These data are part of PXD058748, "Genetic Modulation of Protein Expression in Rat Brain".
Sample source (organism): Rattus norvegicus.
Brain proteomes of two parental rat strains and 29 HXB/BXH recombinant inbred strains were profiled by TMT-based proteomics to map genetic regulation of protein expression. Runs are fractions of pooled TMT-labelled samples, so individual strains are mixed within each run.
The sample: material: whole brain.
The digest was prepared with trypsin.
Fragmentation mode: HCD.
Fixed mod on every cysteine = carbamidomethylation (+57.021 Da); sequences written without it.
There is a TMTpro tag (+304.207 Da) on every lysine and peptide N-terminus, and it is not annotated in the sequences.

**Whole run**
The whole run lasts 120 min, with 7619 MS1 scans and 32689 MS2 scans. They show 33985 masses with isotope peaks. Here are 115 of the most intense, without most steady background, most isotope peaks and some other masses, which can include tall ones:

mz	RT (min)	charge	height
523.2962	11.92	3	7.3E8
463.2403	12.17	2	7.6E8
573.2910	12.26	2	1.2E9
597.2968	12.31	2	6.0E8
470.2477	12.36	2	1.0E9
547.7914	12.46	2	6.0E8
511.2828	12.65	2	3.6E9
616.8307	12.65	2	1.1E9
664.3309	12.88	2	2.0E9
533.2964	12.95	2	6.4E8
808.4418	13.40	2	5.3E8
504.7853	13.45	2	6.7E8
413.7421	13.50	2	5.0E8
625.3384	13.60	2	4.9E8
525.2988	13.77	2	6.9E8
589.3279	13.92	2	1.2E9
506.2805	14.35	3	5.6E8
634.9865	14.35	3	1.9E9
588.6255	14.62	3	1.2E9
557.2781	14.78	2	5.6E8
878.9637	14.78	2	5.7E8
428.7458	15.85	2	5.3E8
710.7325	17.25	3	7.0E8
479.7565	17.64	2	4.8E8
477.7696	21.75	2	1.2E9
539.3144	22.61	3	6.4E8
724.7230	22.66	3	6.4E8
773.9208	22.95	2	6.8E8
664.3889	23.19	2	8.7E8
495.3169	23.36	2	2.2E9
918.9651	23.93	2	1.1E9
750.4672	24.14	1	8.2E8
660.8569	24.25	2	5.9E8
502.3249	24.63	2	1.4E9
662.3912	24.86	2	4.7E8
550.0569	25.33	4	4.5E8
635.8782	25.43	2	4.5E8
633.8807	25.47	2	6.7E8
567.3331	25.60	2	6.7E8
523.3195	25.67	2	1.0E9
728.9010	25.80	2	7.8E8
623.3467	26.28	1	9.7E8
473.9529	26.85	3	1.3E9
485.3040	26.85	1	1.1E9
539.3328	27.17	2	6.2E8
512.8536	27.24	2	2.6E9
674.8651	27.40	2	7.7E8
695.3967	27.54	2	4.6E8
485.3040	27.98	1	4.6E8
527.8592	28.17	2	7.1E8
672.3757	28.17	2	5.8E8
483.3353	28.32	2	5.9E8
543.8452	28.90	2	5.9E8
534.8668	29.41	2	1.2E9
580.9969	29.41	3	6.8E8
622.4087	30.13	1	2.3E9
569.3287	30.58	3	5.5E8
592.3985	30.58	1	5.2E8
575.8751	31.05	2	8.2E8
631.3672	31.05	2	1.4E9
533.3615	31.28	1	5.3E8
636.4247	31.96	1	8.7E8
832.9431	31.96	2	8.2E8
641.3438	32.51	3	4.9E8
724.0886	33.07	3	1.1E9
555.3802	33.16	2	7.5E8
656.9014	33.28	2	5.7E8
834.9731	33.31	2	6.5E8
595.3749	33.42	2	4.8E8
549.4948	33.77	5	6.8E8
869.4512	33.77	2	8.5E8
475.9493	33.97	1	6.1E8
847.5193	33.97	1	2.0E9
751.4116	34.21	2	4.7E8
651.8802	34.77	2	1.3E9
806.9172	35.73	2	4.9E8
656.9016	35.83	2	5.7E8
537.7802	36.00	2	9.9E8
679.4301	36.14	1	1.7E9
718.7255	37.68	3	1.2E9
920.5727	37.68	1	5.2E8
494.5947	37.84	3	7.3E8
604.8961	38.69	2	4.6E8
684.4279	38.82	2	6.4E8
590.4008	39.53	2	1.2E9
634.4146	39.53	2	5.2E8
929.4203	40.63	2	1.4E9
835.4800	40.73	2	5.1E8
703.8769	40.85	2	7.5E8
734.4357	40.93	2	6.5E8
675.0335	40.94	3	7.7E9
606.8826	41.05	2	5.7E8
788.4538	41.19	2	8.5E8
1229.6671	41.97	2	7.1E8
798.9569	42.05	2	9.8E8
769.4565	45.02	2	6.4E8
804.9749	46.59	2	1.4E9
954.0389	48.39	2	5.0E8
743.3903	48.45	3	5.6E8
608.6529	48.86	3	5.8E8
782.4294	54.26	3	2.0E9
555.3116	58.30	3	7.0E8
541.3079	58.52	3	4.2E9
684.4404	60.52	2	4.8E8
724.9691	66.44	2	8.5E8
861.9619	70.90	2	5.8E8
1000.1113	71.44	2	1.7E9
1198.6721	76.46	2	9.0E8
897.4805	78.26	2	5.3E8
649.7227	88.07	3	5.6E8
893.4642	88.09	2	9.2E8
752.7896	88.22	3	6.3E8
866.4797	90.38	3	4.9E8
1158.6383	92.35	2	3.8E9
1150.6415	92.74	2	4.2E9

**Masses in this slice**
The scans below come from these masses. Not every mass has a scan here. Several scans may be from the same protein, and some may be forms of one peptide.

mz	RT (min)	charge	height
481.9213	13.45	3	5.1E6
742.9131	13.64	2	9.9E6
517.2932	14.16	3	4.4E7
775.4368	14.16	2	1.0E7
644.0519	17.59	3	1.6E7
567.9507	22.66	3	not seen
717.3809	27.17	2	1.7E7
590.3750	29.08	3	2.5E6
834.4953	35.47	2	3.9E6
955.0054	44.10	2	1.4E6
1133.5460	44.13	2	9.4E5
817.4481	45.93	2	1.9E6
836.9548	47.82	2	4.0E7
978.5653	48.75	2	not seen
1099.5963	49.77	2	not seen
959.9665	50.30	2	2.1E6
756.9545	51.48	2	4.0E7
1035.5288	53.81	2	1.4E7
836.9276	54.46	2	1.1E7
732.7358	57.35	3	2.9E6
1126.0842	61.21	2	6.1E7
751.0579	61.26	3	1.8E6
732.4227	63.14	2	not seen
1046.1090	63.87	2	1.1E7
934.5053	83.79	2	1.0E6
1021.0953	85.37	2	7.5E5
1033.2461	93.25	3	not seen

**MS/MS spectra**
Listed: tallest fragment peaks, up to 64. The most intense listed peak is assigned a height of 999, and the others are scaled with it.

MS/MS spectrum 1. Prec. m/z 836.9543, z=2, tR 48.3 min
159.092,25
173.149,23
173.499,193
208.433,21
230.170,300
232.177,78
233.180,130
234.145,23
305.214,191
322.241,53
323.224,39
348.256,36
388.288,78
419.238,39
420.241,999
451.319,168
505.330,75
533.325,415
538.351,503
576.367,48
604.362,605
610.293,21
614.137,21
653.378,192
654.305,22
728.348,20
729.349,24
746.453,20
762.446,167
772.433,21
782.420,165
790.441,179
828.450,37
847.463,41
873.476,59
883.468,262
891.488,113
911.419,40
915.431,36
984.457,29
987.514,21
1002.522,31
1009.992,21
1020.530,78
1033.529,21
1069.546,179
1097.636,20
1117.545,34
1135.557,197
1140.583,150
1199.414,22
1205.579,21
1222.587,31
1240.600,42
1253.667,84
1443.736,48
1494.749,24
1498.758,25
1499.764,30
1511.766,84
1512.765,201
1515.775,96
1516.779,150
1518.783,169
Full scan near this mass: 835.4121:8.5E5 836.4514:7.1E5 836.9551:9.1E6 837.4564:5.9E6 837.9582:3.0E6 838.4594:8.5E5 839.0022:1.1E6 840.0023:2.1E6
Peak identities: 451.32 (y1) | 538.35 (y2) | 653.38 (y3) | 782.42 (y4) | 883.47 (y5) | 1069.55 (y6) | 1140.58 (y7) | 1253.67 (y8) | 420.24 (b1) | 533.33 (b2) | 604.36 (b3) | 790.44 (b4) | 891.49 (b5) | 1020.53 (b6) | 1135.56 (b7) | 1222.59 (b8) | 772.43 (b4-H2O) | 873.48 (b5-H2O) | 1002.52 (b6-H2O) | 1117.55 (b7-H2O) | 505.33 (a2) | 576.37 (a3) | 762.45 (a4) | 159.09 (imm(W)) | 305.21 (whole tag)
Possible identities: {"DIAWTEDSK": "firm"}
Protein: WD repeat-containing protein 1 (Wdr1, Q5RKI0)

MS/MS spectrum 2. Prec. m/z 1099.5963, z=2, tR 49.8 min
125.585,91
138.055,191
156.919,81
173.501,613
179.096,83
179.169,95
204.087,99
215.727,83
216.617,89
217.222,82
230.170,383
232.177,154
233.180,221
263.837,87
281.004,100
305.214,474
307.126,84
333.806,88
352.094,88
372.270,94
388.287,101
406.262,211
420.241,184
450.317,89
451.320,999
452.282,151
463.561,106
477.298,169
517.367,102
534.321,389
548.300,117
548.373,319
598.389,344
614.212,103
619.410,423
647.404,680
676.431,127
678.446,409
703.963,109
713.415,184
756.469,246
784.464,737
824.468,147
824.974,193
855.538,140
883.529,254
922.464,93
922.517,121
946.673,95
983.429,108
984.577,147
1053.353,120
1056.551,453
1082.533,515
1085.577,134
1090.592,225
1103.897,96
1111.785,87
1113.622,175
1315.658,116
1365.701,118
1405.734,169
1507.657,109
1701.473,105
Peak identities: 451.32 (y1) | 678.45 (y3) | 922.52 (y5) | 1085.58 (y6) | 1315.66 (y8) | 406.26 (b1) | 477.30 (b2) | 534.32 (b3) | 647.40 (b4) | 784.46 (b5) | 883.53 (b6) | 984.58 (b7) | 1113.62 (b8) | 1405.73 (b10) | 619.41 (a4) | 756.47 (a5) | 855.54 (a6) | 1090.59 (prec-H2O++) | 305.21 (whole tag)
Possible identities: {"TAGLHVTEYEDNLK": "firm"}
Protein: Electron transfer flavoprotein-ubiquinone oxidoreductase, mitochondrial (Etfdh, Q6UPE1)

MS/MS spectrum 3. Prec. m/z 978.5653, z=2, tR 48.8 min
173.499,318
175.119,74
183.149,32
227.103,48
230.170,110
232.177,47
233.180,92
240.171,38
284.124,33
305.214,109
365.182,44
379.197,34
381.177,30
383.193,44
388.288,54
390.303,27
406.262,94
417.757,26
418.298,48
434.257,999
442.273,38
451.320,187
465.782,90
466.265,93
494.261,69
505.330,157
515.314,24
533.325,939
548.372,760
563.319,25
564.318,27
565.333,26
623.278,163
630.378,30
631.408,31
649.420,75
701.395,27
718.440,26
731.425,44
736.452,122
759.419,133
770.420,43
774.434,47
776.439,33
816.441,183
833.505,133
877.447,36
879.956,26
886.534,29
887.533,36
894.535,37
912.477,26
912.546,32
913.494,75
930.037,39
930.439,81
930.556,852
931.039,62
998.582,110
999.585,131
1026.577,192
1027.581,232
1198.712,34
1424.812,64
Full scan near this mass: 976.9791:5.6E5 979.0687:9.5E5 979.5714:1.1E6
Peak identities: 451.32 (y1) | 548.37 (y2) | 649.42 (y3) | 736.45 (y4) | 833.51 (y5) | 930.56 (y6) | 465.78 (y6++) | 434.26 (b1) | 533.33 (b2) | 630.38 (b3) | 759.42 (b4) | 816.44 (b5) | 913.49 (b6) | 1026.58 (b7) | 631.41 (y3-H2O) | 718.44 (y4-H2O) | 912.55 (y6-H2O) | 515.31 (b2-H2O) | 406.26 (a1) | 505.33 (a2) | 731.43 (a4) | 998.58 (a7) | 227.10 (internal PE) | 284.12 (internal PEG) | 381.18 (internal PEGP) | 383.19 (internal VPEG) | 494.26 (internal PEGPI) | 305.21 (whole tag) | 999.59 (a7 isotope) | 1027.58 (b7 isotope)
Possible identities: {"EVPEGPIPPSTPK": "firm"}
Protein: Beta-galactosidase (Glb1, A6I3N5)

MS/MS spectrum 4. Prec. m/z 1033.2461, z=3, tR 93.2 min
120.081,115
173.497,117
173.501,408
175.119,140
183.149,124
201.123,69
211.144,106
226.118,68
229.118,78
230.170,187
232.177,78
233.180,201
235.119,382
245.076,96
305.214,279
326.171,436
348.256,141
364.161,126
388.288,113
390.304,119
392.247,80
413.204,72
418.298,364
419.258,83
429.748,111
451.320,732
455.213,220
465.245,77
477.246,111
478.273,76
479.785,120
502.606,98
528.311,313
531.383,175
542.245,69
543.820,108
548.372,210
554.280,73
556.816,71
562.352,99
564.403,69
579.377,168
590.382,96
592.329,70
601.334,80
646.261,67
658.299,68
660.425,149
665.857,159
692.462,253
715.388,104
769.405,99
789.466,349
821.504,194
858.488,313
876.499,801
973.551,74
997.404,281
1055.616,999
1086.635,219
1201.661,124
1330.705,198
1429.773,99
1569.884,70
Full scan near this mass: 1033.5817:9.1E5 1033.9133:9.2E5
Peak identities: 451.32 (y1) | 579.38 (y2) | 692.46 (y3) | 821.50 (y4) | 479.79 (y5++) | 1055.62 (y6) | 528.31 (y6++) | 1569.88 (y11) | 418.30 (b1) | 531.38 (b2) | 660.43 (b3) | 789.47 (b4) | 876.50 (b5) | 973.55 (b6) | 1086.64 (b7) | 1201.66 (b8) | 1330.71 (b9) | 1429.77 (b10) | 562.35 (y2-NH3) | 858.49 (b5-H2O) | 390.30 (a1) | 183.15 (internal PI-CO) | 201.12 (internal VT) | 211.14 (internal PI) | 229.12 (internal ID) | 235.12 (internal PH) | 245.08 (internal DE) | 326.17 (internal PID) | 364.16 (internal PHE) | 413.20 (internal SPID) | 455.21 (internal PIDE) | 477.25 (internal PHEL) | 554.28 (internal PIDEV) | 305.21 (whole tag)
Possible identities: {"LIEESPIDEVVVTNTVPHELQK": "firm"}
Protein: Phosphoribosyl pyrophosphate synthase-associated protein 1 (Prpsap1, Q63468)

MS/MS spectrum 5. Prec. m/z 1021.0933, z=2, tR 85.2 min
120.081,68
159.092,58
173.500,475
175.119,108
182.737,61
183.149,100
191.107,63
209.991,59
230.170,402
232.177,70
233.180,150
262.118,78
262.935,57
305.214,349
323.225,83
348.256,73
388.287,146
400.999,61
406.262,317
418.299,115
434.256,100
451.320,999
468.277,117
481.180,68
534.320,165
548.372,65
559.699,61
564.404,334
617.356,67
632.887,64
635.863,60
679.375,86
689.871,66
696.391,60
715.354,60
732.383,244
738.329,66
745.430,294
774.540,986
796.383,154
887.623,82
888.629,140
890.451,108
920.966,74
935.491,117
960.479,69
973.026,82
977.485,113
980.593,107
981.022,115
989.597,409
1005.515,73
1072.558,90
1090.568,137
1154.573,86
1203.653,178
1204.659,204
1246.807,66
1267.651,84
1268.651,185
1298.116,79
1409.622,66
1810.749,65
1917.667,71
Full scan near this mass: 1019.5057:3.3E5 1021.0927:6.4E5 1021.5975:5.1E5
Peak identities: 451.32 (y1) | 564.40 (y2) | 774.54 (y4) | 887.62 (y5) | 406.26 (b1) | 534.32 (b2) | 796.38 (b4) | 1154.57 (b8) | 1267.65 (b9) | 745.43 (y11-H2O++) | 617.36 (b3-CH4SO) | 732.38 (b4-CH4SO) | 890.45 (b6-CH4SO) | 977.49 (b7-CH4SO) | 1090.57 (b8-CH4SO) | 1203.65 (b9-CH4SO) | 305.21 (whole tag) | 1204.66 (b9-CH4SO isotope)
Possible identities: {"TQM[+15.9949]DGTSLLPILK": "firm"}
Protein: N-acetylglucosamine-6-sulfatase (Gns, Q32KJ5)

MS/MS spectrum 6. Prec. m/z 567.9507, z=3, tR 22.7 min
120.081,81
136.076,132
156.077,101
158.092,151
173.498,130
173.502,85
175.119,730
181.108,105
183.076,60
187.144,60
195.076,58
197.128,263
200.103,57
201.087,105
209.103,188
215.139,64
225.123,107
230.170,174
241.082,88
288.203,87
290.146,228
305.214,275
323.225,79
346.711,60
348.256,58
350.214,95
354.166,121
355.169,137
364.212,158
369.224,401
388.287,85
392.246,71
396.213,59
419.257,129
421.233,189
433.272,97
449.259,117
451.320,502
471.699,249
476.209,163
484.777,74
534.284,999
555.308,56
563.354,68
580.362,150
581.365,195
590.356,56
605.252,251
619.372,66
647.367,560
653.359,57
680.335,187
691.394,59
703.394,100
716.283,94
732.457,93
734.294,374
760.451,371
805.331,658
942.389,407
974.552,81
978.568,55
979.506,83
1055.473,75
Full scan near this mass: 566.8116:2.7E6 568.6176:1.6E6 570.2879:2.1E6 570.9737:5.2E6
Peak identities: 175.12 (y1) | 290.15 (y2) | 476.21 (y4) | 605.25 (y5) | 734.29 (y6) | 805.33 (y7) | 942.39 (y8) | 471.70 (y8++) | 1055.47 (y9) | 419.26 (b1) | 534.28 (b2) | 647.37 (b3) | 760.45 (b4) | 449.26 (b5++) | 484.78 (b6++) | 158.09 (y1-NH3) | 716.28 (y6-H2O) | 619.37 (a3) | 732.46 (a4) | 181.11 (internal HA-CO) | 183.08 (internal AE-H2O) | 201.09 (internal AE) | 209.10 (internal HA) | 305.21 (whole tag)
Possible identities: {"NDLIHAEEGEDR": "firm"}
Protein: Voltage-dependent N-type calcium channel subunit alpha-1B (Cacna1b, Q02294)

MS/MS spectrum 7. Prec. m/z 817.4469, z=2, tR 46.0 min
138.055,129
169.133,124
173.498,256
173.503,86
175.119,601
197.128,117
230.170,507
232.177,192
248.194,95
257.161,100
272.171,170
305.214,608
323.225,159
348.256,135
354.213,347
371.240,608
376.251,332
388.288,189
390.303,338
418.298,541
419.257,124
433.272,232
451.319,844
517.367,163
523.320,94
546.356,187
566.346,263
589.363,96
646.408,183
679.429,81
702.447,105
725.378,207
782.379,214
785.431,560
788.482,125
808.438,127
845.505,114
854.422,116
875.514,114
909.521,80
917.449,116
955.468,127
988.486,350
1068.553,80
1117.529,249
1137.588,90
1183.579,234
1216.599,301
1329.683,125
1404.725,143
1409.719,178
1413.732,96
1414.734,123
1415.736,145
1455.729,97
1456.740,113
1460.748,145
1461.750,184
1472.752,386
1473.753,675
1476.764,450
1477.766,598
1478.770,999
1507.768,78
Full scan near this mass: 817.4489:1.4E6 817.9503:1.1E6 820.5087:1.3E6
Peak identities: 175.12 (y1) | 371.24 (y3) | 917.45 (y8) | 988.49 (y9) | 1117.53 (y10) | 1216.60 (y11) | 418.30 (b1) | 517.37 (b2) | 646.41 (b3) | 875.51 (b6) | 257.16 (y2-NH3) | 354.21 (y3-NH3) | 390.30 (a1) | 808.44 (prec-H2O++) | 305.21 (whole tag)
Possible identities: {"LVEASAMQEPVR": "firm"}
Protein: Peroxisome assembly protein 12 (Pex12, O88177)

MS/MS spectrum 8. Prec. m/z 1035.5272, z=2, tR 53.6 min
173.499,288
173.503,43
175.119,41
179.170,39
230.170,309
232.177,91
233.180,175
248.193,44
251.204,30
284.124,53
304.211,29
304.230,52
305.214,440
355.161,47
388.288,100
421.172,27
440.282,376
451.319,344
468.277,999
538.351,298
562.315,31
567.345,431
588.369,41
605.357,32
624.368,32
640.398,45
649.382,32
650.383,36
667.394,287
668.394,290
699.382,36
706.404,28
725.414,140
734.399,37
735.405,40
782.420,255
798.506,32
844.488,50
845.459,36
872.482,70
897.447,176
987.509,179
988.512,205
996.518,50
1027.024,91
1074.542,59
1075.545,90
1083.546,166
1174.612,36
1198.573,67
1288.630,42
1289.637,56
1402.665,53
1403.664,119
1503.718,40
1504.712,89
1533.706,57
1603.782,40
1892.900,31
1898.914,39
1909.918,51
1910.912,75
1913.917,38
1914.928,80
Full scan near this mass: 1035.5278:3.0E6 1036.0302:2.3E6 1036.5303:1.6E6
Peak identities: 451.32 (y1) | 538.35 (y2) | 667.39 (y3) | 782.42 (y4) | 897.45 (y5) | 996.52 (y6) | 1083.55 (y7) | 1198.57 (y8) | 1402.67 (y10) | 1503.72 (y11) | 468.28 (b1) | 567.35 (b2) | 668.39 (b3) | 725.41 (b4) | 872.48 (b5) | 987.51 (b6) | 1074.54 (b7) | 1288.63 (b9) | 1403.66 (b10) | 649.38 (y3-H2O) | 650.38 (b3-H2O) | 440.28 (a1) | 640.40 (a3) | 844.49 (a5) | 1027.02 (prec-NH3++) | 421.17 (internal TGFD) | 305.21 (whole tag) | 988.51 (b6 isotope) | 1289.64 (b9 isotope)
Possible identities: {"YVTGFDSVDDESK": "firm"}
Protein: AMP deaminase 3 (Ampd3, O09178)

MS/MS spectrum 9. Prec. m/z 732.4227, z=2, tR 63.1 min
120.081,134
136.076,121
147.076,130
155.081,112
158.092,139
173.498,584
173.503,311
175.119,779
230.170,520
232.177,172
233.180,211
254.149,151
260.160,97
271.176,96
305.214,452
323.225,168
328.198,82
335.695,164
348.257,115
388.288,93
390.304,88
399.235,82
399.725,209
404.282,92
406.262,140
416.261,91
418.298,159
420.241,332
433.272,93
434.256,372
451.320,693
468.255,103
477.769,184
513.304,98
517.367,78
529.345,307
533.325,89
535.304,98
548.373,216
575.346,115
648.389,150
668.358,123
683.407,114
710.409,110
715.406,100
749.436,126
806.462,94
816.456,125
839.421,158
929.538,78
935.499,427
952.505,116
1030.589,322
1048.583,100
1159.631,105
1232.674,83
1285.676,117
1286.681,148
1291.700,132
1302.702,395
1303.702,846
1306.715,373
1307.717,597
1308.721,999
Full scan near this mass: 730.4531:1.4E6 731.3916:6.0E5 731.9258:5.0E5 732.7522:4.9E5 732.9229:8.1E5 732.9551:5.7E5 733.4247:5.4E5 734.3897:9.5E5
Peak identities: 175.12 (y1) | 416.26 (y4) | 529.35 (y5) | 715.41 (y7) | 816.46 (y8) | 929.54 (y9) | 1030.59 (y10) | 434.26 (b1) | 535.30 (b2) | 648.39 (b3) | 749.44 (b4) | 806.46 (b5) | 935.50 (b6) | 1048.58 (b7) | 158.09 (y1-NH3) | 271.18 (y2-NH3) | 328.20 (y3-NH3) | 399.24 (y4-NH3) | 399.73 (y8-H2O++) | 406.26 (a1) | 305.21 (whole tag)
Possible identities: {"ETLTGELAGLR": "firm"}
Protein: Ciliary rootlet coiled-coil, rootletin (Crocc, A0A8I5ZN13)

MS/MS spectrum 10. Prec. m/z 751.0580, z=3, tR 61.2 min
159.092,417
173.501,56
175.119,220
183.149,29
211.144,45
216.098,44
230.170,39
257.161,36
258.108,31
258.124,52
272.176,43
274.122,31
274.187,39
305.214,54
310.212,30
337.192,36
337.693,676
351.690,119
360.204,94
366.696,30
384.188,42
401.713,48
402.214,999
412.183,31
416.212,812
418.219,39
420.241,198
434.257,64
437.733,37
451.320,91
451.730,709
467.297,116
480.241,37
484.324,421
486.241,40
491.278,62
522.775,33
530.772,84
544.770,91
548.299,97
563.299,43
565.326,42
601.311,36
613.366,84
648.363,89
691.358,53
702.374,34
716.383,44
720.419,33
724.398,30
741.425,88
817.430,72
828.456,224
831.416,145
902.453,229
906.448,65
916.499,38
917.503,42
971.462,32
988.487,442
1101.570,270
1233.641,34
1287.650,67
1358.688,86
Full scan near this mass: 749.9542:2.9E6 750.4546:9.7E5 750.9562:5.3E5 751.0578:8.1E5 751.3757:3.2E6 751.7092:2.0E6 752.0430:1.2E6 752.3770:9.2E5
Peak identities: 175.12 (y1) | 418.22 (y3) | 716.38 (y6) | 817.43 (y7) | 916.50 (y8) | 434.26 (b1) | 563.30 (b2) | 691.36 (b3) | 906.45 (b5) | 159.09 (imm(W)) | 305.21 (whole tag) | 917.50 (y8 isotope)
Possible identities: {"EEQSQITSQVTGQIGWR": "good"}
Protein: AP-2 complex subunit mu (Ap2m1, P84092)

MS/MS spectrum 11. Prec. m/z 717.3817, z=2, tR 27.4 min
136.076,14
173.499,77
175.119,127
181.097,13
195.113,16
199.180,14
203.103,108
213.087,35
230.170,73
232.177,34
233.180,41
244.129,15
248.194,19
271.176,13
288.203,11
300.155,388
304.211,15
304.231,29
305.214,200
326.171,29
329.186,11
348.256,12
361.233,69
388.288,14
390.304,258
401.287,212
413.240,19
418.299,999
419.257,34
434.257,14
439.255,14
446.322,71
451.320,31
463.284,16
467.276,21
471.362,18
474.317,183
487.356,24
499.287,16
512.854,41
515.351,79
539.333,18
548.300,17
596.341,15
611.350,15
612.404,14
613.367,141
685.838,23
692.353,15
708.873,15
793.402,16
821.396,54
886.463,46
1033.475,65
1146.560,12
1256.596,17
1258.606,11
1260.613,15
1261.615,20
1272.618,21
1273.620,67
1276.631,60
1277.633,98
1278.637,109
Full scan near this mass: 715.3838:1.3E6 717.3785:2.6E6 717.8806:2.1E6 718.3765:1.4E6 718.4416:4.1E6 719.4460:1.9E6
Peak identities: 175.12 (y1) | 288.20 (y2) | 401.29 (y3) | 613.37 (y5) | 886.46 (y8) | 419.26 (b1) | 548.30 (b2) | 692.35 (b4) | 821.40 (b5) | 1033.48 (b7) | 1146.56 (b8) | 271.18 (y2-NH3) | 499.29 (y4-NH3) | 596.34 (y5-NH3) | 793.40 (a5) | 708.87 (prec-NH3++) | 305.21 (whole tag)
Possible identities: {"NEGSEPDLIR": "firm"}
Protein: Syntaxin-8 (Stx8, Q9Z2Q7)

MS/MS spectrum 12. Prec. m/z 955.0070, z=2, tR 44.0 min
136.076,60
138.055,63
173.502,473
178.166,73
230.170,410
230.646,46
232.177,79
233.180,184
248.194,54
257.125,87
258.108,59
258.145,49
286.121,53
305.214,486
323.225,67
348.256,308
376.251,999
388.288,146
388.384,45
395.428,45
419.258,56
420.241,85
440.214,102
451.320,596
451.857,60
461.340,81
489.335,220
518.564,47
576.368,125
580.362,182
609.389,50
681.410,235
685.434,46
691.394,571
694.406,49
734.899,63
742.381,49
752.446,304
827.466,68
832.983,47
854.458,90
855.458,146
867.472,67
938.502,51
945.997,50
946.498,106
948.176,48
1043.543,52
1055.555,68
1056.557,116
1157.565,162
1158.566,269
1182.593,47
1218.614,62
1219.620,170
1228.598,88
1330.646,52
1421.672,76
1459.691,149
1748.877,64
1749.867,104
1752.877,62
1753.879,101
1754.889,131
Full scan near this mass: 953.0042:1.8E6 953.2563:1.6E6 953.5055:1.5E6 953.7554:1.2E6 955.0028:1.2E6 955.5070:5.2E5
Peak identities: 451.32 (y1) | 580.36 (y2) | 681.41 (y3) | 752.45 (y4) | 867.47 (y5) | 1055.56 (y7) | 1218.61 (y8) | 376.25 (b1) | 489.34 (b2) | 576.37 (b3) | 691.39 (b4) | 854.46 (b5) | 1157.57 (b8) | 1228.60 (b9) | 348.26 (a1) | 461.34 (a2) | 946.00 (prec-H2O++) | 946.50 (prec-NH3++) | 136.08 (imm(Y)) | 305.21 (whole tag)
Possible identities: {"ALSDYTSDATEK": "firm"}
Protein: Methionine synthase reductase (Mtrr, Q498R1)

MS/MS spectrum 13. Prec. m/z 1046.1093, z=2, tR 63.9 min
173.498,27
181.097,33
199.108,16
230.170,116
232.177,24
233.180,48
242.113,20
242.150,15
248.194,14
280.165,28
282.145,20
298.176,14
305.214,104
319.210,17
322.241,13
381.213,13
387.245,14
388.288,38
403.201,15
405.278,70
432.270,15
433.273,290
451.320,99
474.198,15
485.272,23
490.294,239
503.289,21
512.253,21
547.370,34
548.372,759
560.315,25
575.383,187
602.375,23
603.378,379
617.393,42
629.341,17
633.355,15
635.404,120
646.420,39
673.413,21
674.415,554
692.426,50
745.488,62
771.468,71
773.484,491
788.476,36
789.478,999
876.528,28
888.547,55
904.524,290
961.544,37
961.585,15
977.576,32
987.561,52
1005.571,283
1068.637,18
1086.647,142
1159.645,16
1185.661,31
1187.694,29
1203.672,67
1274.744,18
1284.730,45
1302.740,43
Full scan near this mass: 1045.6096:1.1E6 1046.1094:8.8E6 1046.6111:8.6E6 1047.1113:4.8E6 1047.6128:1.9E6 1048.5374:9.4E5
Peak identities: 451.32 (y1) | 548.37 (y2) | 635.40 (y3) | 692.43 (y4) | 789.48 (y5) | 888.55 (y6) | 1086.65 (y8) | 1187.69 (y9) | 433.27 (b1) | 490.29 (b2) | 603.38 (b3) | 674.42 (b4) | 773.48 (b5) | 904.52 (b6) | 1005.57 (b7) | 1203.67 (b9) | 1302.74 (b10) | 617.39 (y3-H2O) | 771.47 (y5-H2O) | 1068.64 (y8-H2O) | 987.56 (b7-H2O) | 1185.66 (b9-H2O) | 1284.73 (b10-H2O) | 405.28 (a1) | 575.38 (a3) | 646.42 (a4) | 745.49 (a5) | 876.53 (a6) | 977.58 (a7) | 1274.74 (a10) | 181.10 (internal TP-H2O) | 199.11 (internal TP) | 242.11 (internal PGS) | 242.15 (internal GIA) | 280.17 (internal PTV-H2O) | 298.18 (internal PTV) | 403.20 (internal AVMT) | 305.21 (whole tag)
Possible identities: {"QGIAVMTPTVPGSPK": "firm"}
Protein: SH3 and multiple ankyrin repeat domains protein 2 (Shank2, Q9QX74)

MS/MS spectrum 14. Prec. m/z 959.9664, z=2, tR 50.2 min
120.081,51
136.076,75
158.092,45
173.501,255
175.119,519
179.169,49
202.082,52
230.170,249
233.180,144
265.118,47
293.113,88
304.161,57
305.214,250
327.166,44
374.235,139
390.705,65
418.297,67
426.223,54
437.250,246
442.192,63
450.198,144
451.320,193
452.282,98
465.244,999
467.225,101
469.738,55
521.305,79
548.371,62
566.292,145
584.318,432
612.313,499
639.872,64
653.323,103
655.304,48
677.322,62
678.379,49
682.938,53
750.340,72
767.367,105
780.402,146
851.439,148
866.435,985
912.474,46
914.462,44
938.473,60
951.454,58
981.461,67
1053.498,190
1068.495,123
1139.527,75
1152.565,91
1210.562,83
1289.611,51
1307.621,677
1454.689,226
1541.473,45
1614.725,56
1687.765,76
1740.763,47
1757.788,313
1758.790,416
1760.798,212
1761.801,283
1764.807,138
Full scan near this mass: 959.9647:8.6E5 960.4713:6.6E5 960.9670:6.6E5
Peak identities: 175.12 (y1) | 304.16 (y2) | 467.23 (y3) | 566.29 (y4) | 653.32 (y5) | 767.37 (y6) | 866.44 (y7) | 981.46 (y8) | 1068.50 (y9) | 1139.53 (y10) | 1210.56 (y11) | 1307.62 (y12) | 1454.69 (y13) | 465.24 (b1) | 612.31 (b2) | 780.40 (b4) | 851.44 (b5) | 938.47 (b6) | 1053.50 (b7) | 1152.57 (b8) | 158.09 (y1-NH3) | 450.20 (y3-NH3) | 750.34 (y6-NH3) | 1289.61 (y12-H2O) | 437.25 (a1) | 584.32 (a2) | 951.45 (prec-NH3++) | 202.08 (internal NS) | 265.12 (internal YE-CO) | 293.11 (internal YE) | 327.17 (internal PAAS) | 442.19 (internal PAASD) | 120.08 (imm(F)) | 136.08 (imm(Y)) | 305.21 (whole tag)
Possible identities: {"CFPAASDVNSVYER": "firm"}
Protein: SH3 and multiple ankyrin repeat domains protein 2 (Shank2, Q9QX74)

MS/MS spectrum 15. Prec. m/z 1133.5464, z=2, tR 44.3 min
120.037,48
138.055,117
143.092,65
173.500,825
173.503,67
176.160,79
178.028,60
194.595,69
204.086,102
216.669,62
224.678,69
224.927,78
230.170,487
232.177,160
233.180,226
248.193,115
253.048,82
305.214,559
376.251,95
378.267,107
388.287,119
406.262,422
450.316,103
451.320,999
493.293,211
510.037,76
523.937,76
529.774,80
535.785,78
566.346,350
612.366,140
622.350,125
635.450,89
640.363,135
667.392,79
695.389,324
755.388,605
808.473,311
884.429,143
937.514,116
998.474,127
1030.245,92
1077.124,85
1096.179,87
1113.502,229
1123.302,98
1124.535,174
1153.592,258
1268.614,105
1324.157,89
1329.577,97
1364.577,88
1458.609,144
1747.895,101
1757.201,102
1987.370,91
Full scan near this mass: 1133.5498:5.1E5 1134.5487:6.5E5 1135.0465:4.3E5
Peak identities: 451.32 (y1) | 566.35 (y2) | 695.39 (y3) | 808.47 (y4) | 937.51 (y5) | 1153.59 (y7) | 1268.61 (y8) | 406.26 (b1) | 493.29 (b2) | 640.36 (b3) | 755.39 (b4) | 884.43 (b5) | 998.47 (b6) | 1113.50 (b7) | 1329.58 (b9) | 1458.61 (b10) | 622.35 (b3-H2O) | 378.27 (a1) | 612.37 (a3) | 1124.54 (prec-H2O++) | 305.21 (whole tag)
Possible identities: {"TSFDENDSEELEDK": "firm"}
Protein: Eukaryotic translation initiation factor 5B (Eif5b, B2GUV7)

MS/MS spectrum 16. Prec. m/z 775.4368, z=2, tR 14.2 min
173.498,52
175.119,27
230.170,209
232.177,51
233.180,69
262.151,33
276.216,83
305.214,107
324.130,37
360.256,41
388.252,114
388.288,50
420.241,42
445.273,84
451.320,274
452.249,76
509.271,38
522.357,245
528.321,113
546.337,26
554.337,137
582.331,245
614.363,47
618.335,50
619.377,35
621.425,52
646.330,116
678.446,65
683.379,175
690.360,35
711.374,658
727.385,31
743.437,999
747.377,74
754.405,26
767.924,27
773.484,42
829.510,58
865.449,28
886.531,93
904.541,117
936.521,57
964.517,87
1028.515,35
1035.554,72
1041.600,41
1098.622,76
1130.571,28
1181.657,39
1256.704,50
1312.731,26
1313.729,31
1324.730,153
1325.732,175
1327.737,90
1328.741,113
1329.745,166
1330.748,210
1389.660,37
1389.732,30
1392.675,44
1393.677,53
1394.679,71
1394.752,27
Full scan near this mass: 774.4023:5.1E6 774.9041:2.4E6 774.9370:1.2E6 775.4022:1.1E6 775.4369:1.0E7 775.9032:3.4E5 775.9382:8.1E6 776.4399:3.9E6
Peak identities: 451.32 (y1) | 522.36 (y2) | 621.43 (y3) | 678.45 (y4) | 388.25 (y5++) | 904.54 (y6) | 1041.60 (y7) | 1098.62 (y8) | 452.25 (b1) | 509.27 (b2) | 646.33 (b3) | 1028.52 (b7) | 886.53 (y6-H2O) | 445.27 (b2-CH4SO) | 582.33 (b3-CH4SO) | 711.37 (b4-CH4SO) | 865.45 (b6-CH4SO) | 964.52 (b7-CH4SO) | 1035.55 (b8-CH4SO) | 618.34 (a3) | 743.44 (prec-CH4SO++) | 324.13 (internal GHE) | 305.21 (whole tag)
Possible identities: {"M[+15.9949]GHEPGVAK": "firm"}
Protein: Claudin-11 (Cldn11, Q99P82)

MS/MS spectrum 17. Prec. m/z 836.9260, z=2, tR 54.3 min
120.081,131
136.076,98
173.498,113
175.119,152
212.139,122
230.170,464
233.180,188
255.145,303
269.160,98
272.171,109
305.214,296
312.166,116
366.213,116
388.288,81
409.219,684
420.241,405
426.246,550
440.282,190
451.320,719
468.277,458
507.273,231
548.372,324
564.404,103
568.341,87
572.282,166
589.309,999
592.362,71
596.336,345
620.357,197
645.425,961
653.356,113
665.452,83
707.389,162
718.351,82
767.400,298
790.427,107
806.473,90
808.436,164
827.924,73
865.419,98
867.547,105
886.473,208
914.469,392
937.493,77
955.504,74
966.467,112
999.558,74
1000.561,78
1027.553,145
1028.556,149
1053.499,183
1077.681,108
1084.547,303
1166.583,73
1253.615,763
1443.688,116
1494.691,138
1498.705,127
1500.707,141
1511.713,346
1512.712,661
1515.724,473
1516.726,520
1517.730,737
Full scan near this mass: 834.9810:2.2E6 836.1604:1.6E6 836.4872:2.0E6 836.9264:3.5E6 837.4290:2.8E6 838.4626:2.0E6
Peak identities: 175.12 (y1) | 272.17 (y2) | 426.25 (y4) | 589.31 (y5) | 718.35 (y6) | 865.42 (y7) | 966.47 (y8) | 1053.50 (y9) | 1166.58 (y10) | 1253.62 (y11) | 420.24 (b1) | 507.27 (b2) | 620.36 (b3) | 707.39 (b4) | 808.44 (b5) | 955.50 (b6) | 1084.55 (b7) | 255.15 (y2-NH3) | 312.17 (y3-NH3) | 409.22 (y4-NH3) | 572.28 (y5-NH3) | 790.43 (b5-H2O) | 937.49 (b6-H2O) | 592.36 (a3) | 827.92 (prec-H2O++) | 120.08 (imm(F)) | 136.08 (imm(Y)) | 305.21 (whole tag)
Possible identities: {"DSLSTFEYPGPR": "firm"}
Protein: SH3 and multiple ankyrin repeat domains protein 2 (Shank2, Q9QX74)

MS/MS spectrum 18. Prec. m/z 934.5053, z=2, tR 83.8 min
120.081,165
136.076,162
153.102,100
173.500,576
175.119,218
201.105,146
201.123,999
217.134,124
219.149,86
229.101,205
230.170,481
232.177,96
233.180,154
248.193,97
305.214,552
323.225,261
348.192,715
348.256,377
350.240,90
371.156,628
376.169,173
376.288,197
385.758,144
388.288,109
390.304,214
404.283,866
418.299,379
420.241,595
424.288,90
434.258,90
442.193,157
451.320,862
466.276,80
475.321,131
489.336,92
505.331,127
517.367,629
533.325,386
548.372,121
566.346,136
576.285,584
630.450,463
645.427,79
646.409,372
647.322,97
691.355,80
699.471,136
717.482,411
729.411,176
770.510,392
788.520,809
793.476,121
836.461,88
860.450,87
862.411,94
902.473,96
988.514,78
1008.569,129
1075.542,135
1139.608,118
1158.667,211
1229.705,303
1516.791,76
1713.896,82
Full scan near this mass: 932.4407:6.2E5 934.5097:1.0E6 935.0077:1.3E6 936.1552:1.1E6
Peak identities: 451.32 (y1) | 566.35 (y2) | 729.41 (y3) | 860.45 (y4) | 988.51 (y5) | 1075.54 (y6) | 420.24 (b1) | 533.33 (b2) | 646.41 (b3) | 793.48 (b4) | 1008.57 (b6) | 1139.61 (b7) | 505.33 (a2) | 348.19 (internal LFS) | 120.08 (imm(F)) | 136.08 (imm(Y)) | 305.21 (whole tag)
Possible identities: {"DLLFSQMYDK": "firm"}
Protein: VPS8 subunit of CORVET complex (Vps8, A0A8I5XWN5)

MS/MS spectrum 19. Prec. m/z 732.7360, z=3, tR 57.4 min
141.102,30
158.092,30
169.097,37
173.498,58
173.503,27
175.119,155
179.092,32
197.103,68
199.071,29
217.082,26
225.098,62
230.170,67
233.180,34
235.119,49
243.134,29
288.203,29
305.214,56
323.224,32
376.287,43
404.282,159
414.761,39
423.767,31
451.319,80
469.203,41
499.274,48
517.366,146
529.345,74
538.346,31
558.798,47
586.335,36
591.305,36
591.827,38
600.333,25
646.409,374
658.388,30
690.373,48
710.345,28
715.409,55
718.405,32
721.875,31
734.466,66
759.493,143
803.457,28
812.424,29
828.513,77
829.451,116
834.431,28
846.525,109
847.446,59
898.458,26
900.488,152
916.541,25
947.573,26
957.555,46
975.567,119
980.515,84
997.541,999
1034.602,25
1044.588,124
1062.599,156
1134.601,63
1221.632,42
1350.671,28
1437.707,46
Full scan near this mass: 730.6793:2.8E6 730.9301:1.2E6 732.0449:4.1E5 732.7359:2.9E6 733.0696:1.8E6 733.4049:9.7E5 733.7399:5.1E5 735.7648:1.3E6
Peak identities: 175.12 (y1) | 288.20 (y2) | 529.35 (y4) | 658.39 (y5) | 715.41 (y6) | 829.45 (y7) | 900.49 (y8) | 997.54 (y9) | 499.27 (y9++) | 1134.60 (y10) | 1221.63 (y11) | 1350.67 (y12) | 1437.71 (y13) | 404.28 (b1) | 517.37 (b2) | 646.41 (b3) | 759.49 (b4) | 846.53 (b5) | 975.57 (b6) | 1062.60 (b7) | 600.33 (b8++) | 834.43 (b13++) | 898.46 (b14++) | 158.09 (y1-NH3) | 812.42 (y7-NH3) | 980.52 (y9-NH3) | 558.80 (y10-H2O++) | 710.35 (y13-H2O++) | 828.51 (b5-H2O) | 957.56 (b6-H2O) | 1044.59 (b7-H2O) | 376.29 (a1) | 947.57 (a6) | 1034.60 (a7) | 141.10 (internal PA-CO) | 169.10 (internal PA) | 197.10 (internal SH-CO) | 199.07 (internal SE-H2O) | 217.08 (internal SE) | 225.10 (internal SH) | 235.12 (internal HP) | 243.13 (internal LE) | 469.20 (internal PANGE) | 305.21 (whole tag)
Possible identities: {"VLELSESHPANGEQILR": "firm"}
Protein: Platelet-derived growth factor receptor beta (Pdgfrb, Q05030)

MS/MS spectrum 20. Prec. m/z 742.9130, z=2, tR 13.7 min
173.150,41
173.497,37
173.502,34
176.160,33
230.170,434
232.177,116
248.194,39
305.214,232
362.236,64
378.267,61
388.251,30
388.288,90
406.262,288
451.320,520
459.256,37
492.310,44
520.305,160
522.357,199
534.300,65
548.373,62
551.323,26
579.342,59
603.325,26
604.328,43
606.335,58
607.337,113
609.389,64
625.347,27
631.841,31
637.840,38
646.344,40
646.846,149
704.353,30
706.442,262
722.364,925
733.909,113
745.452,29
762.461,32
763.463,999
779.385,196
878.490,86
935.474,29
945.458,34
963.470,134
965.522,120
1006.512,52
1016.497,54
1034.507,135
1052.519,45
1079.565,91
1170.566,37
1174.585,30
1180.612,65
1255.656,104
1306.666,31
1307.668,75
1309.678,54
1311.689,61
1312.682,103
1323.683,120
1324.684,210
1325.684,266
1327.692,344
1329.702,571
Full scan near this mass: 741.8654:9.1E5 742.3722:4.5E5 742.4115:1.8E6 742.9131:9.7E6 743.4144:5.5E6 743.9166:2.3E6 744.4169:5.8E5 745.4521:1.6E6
Peak identities: 451.32 (y1) | 522.36 (y2) | 609.39 (y3) | 706.44 (y4) | 763.46 (y5) | 878.49 (y6) | 965.52 (y7) | 1079.57 (y8) | 406.26 (b1) | 520.31 (b2) | 607.34 (b3) | 722.36 (b4) | 779.39 (b5) | 963.47 (b7) | 1034.51 (b8) | 745.45 (y5-H2O) | 704.35 (b4-H2O) | 945.46 (b7-H2O) | 1016.50 (b8-H2O) | 378.27 (a1) | 492.31 (a2) | 579.34 (a3) | 935.47 (a7) | 1006.51 (a8) | 733.91 (prec-H2O++) | 305.21 (whole tag)
Possible identities: {"TNSDGPSAK": "firm"}
Protein: RCG20739, isoform CRA_b (Gon7, A6JEL5)

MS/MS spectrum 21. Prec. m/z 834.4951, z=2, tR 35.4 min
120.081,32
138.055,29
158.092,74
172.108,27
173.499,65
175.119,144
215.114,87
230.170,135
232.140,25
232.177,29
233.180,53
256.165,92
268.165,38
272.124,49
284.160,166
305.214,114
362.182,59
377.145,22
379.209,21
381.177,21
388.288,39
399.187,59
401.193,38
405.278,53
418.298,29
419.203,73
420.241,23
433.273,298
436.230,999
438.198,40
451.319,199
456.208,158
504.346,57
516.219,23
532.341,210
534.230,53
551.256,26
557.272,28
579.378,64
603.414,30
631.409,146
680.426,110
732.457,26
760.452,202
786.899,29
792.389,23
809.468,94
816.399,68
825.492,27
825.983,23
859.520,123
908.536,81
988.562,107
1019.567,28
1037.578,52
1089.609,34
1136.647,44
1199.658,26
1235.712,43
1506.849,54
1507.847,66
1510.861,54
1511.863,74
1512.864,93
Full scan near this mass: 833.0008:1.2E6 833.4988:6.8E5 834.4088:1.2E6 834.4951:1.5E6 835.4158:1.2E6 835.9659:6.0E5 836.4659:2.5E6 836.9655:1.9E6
Peak identities: 451.32 (y1) | 579.38 (y2) | 680.43 (y3) | 809.47 (y4) | 908.54 (y5) | 1037.58 (y6) | 1136.65 (y7) | 1235.71 (y8) | 433.27 (b1) | 532.34 (b2) | 631.41 (b3) | 760.45 (b4) | 859.52 (b5) | 988.56 (b6) | 1089.61 (b7) | 1019.57 (y6-H2O) | 1199.66 (b8-H2O) | 405.28 (a1) | 504.35 (a2) | 603.41 (a3) | 732.46 (a4) | 825.49 (prec-H2O++) | 825.98 (prec-NH3++) | 305.21 (whole tag)
Possible identities: {"QVVEVETQK": "firm"}
Protein: Golgin subfamily A member 4 (Golga4, Q5U4E6)

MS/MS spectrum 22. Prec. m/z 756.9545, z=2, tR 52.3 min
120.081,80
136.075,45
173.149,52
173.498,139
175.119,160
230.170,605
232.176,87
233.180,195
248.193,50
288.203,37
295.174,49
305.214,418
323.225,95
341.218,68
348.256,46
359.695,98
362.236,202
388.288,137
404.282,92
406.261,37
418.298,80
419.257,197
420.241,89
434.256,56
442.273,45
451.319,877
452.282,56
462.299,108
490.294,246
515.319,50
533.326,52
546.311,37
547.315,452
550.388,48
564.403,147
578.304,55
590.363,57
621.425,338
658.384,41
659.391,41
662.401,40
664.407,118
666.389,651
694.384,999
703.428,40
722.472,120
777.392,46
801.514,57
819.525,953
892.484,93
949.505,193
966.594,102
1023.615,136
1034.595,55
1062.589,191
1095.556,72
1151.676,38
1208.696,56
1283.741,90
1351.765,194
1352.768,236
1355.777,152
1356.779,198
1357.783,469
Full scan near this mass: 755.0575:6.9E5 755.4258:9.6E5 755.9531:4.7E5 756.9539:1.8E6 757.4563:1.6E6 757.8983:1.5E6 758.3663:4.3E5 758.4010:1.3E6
Peak identities: 451.32 (y1) | 564.40 (y2) | 621.43 (y3) | 722.47 (y4) | 819.53 (y5) | 966.59 (y6) | 1023.62 (y7) | 1151.68 (y9) | 362.24 (b1) | 419.26 (b2) | 490.29 (b3) | 547.32 (b4) | 694.38 (b5) | 892.48 (b7) | 949.51 (b8) | 1062.59 (b9) | 801.51 (y5-H2O) | 462.30 (a3) | 666.39 (a5) | 1034.60 (a9) | 120.08 (imm(F)) | 305.21 (whole tag)
Possible identities: {"GGAGFPTGLK": "firm"}
Protein: NADH dehydrogenase [ubiquinone] flavoprotein 1, mitochondrial (Ndufv1, A0A8I6ALF5)

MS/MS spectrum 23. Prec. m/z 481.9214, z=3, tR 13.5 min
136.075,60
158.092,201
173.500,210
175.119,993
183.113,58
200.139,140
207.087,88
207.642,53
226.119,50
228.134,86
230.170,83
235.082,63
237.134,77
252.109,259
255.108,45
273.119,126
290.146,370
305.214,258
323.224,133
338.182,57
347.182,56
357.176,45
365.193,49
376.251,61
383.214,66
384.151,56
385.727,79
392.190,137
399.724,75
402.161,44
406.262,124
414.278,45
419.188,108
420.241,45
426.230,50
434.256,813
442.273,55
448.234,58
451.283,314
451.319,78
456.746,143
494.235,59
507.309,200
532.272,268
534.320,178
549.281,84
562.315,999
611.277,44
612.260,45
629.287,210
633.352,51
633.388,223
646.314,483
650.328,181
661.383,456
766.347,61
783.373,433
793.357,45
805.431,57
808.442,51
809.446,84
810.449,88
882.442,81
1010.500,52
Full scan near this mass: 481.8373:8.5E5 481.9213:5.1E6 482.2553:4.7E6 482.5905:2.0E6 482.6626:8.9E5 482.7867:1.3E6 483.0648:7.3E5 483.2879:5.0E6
Peak identities: 175.12 (y1) | 290.15 (y2) | 419.19 (y3) | 532.27 (y4) | 646.31 (y5) | 783.37 (y6) | 392.19 (y6++) | 882.44 (y7) | 1010.50 (y8) | 434.26 (b1) | 562.32 (b2) | 661.38 (b3) | 399.72 (b4++) | 456.75 (b5++) | 158.09 (y1-NH3) | 273.12 (y2-NH3) | 402.16 (y3-NH3) | 629.29 (y5-NH3) | 766.35 (y6-NH3) | 448.23 (b5-NH3++) | 406.26 (a1) | 534.32 (a2) | 633.39 (a3) | 200.14 (internal QV-CO) | 228.13 (internal QV) | 237.13 (internal VH) | 252.11 (internal HN) | 357.18 (internal NLE) | 365.19 (internal QVH) | 494.24 (internal HNLE) | 305.21 (whole tag)
Possible identities: {"EQVHNLEDR": "firm"}
Protein: Golgin subfamily A member 4 (Golga4, Q5U4E6)

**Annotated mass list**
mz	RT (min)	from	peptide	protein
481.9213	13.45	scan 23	EQVHNLEDR	Golga4
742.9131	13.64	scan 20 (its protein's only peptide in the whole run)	TNSDGPSAK	Gon7 (rests on one peptide)
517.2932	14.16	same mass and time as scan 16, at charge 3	M[+15.9949]GHEPGVAK	Cldn11
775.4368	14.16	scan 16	M[+15.9949]GHEPGVAK	Cldn11
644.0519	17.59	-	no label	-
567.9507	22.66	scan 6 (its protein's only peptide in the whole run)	NDLIHAEEGEDR	Cacna1b (rests on one peptide)
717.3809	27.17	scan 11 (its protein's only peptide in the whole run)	NEGSEPDLIR	Stx8 (rests on one peptide)
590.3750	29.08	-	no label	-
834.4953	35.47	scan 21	QVVEVETQK	Golga4
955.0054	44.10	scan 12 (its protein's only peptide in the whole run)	ALSDYTSDATEK	Mtrr (rests on one peptide)
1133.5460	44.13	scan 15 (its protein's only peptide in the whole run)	TSFDENDSEELEDK	Eif5b (rests on one peptide)
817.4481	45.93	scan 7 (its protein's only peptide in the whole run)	LVEASAMQEPVR	Pex12 (rests on one peptide)
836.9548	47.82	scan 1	DIAWTEDSK	Wdr1
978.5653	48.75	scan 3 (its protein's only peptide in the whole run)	EVPEGPIPPSTPK	Glb1 (rests on one peptide)
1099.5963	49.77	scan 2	TAGLHVTEYEDNLK	Etfdh
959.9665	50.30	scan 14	CFPAASDVNSVYER	Shank2
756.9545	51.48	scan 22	GGAGFPTGLK	Ndufv1
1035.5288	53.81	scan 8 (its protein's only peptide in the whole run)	YVTGFDSVDDESK	Ampd3 (rests on one peptide)
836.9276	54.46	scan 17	DSLSTFEYPGPR	Shank2
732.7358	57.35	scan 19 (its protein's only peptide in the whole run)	VLELSESHPANGEQILR	Pdgfrb (rests on one peptide)
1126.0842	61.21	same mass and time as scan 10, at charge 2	EEQSQITSQVTGQIGWR	Ap2m1
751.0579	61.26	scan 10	EEQSQITSQVTGQIGWR	Ap2m1
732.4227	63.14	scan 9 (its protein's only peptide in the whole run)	ETLTGELAGLR	Crocc (rests on one peptide)
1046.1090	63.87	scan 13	QGIAVMTPTVPGSPK	Shank2
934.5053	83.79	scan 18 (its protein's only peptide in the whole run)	DLLFSQMYDK	Vps8 (rests on one peptide)
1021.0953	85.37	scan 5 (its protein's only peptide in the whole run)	TQM[+15.9949]DGTSLLPILK	Gns (rests on one peptide)
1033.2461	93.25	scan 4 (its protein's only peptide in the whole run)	LIEESPIDEVVVTNTVPHELQK	Prpsap1 (rests on one peptide)

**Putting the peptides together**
- Scans 13, 14 and 17: 3 peptides of SH3 and multiple ankyrin repeat domains protein 2 (Shank2, Q9QX74). These scans cover residues 130-141 and 431-459 of its 1474 residues.
- Scans 21 and 23: 2 peptides of Golgin subfamily A member 4 (Golga4, Q5U4E6). These scans cover residues 887-895 and 2162-2170 of its 2259 residues.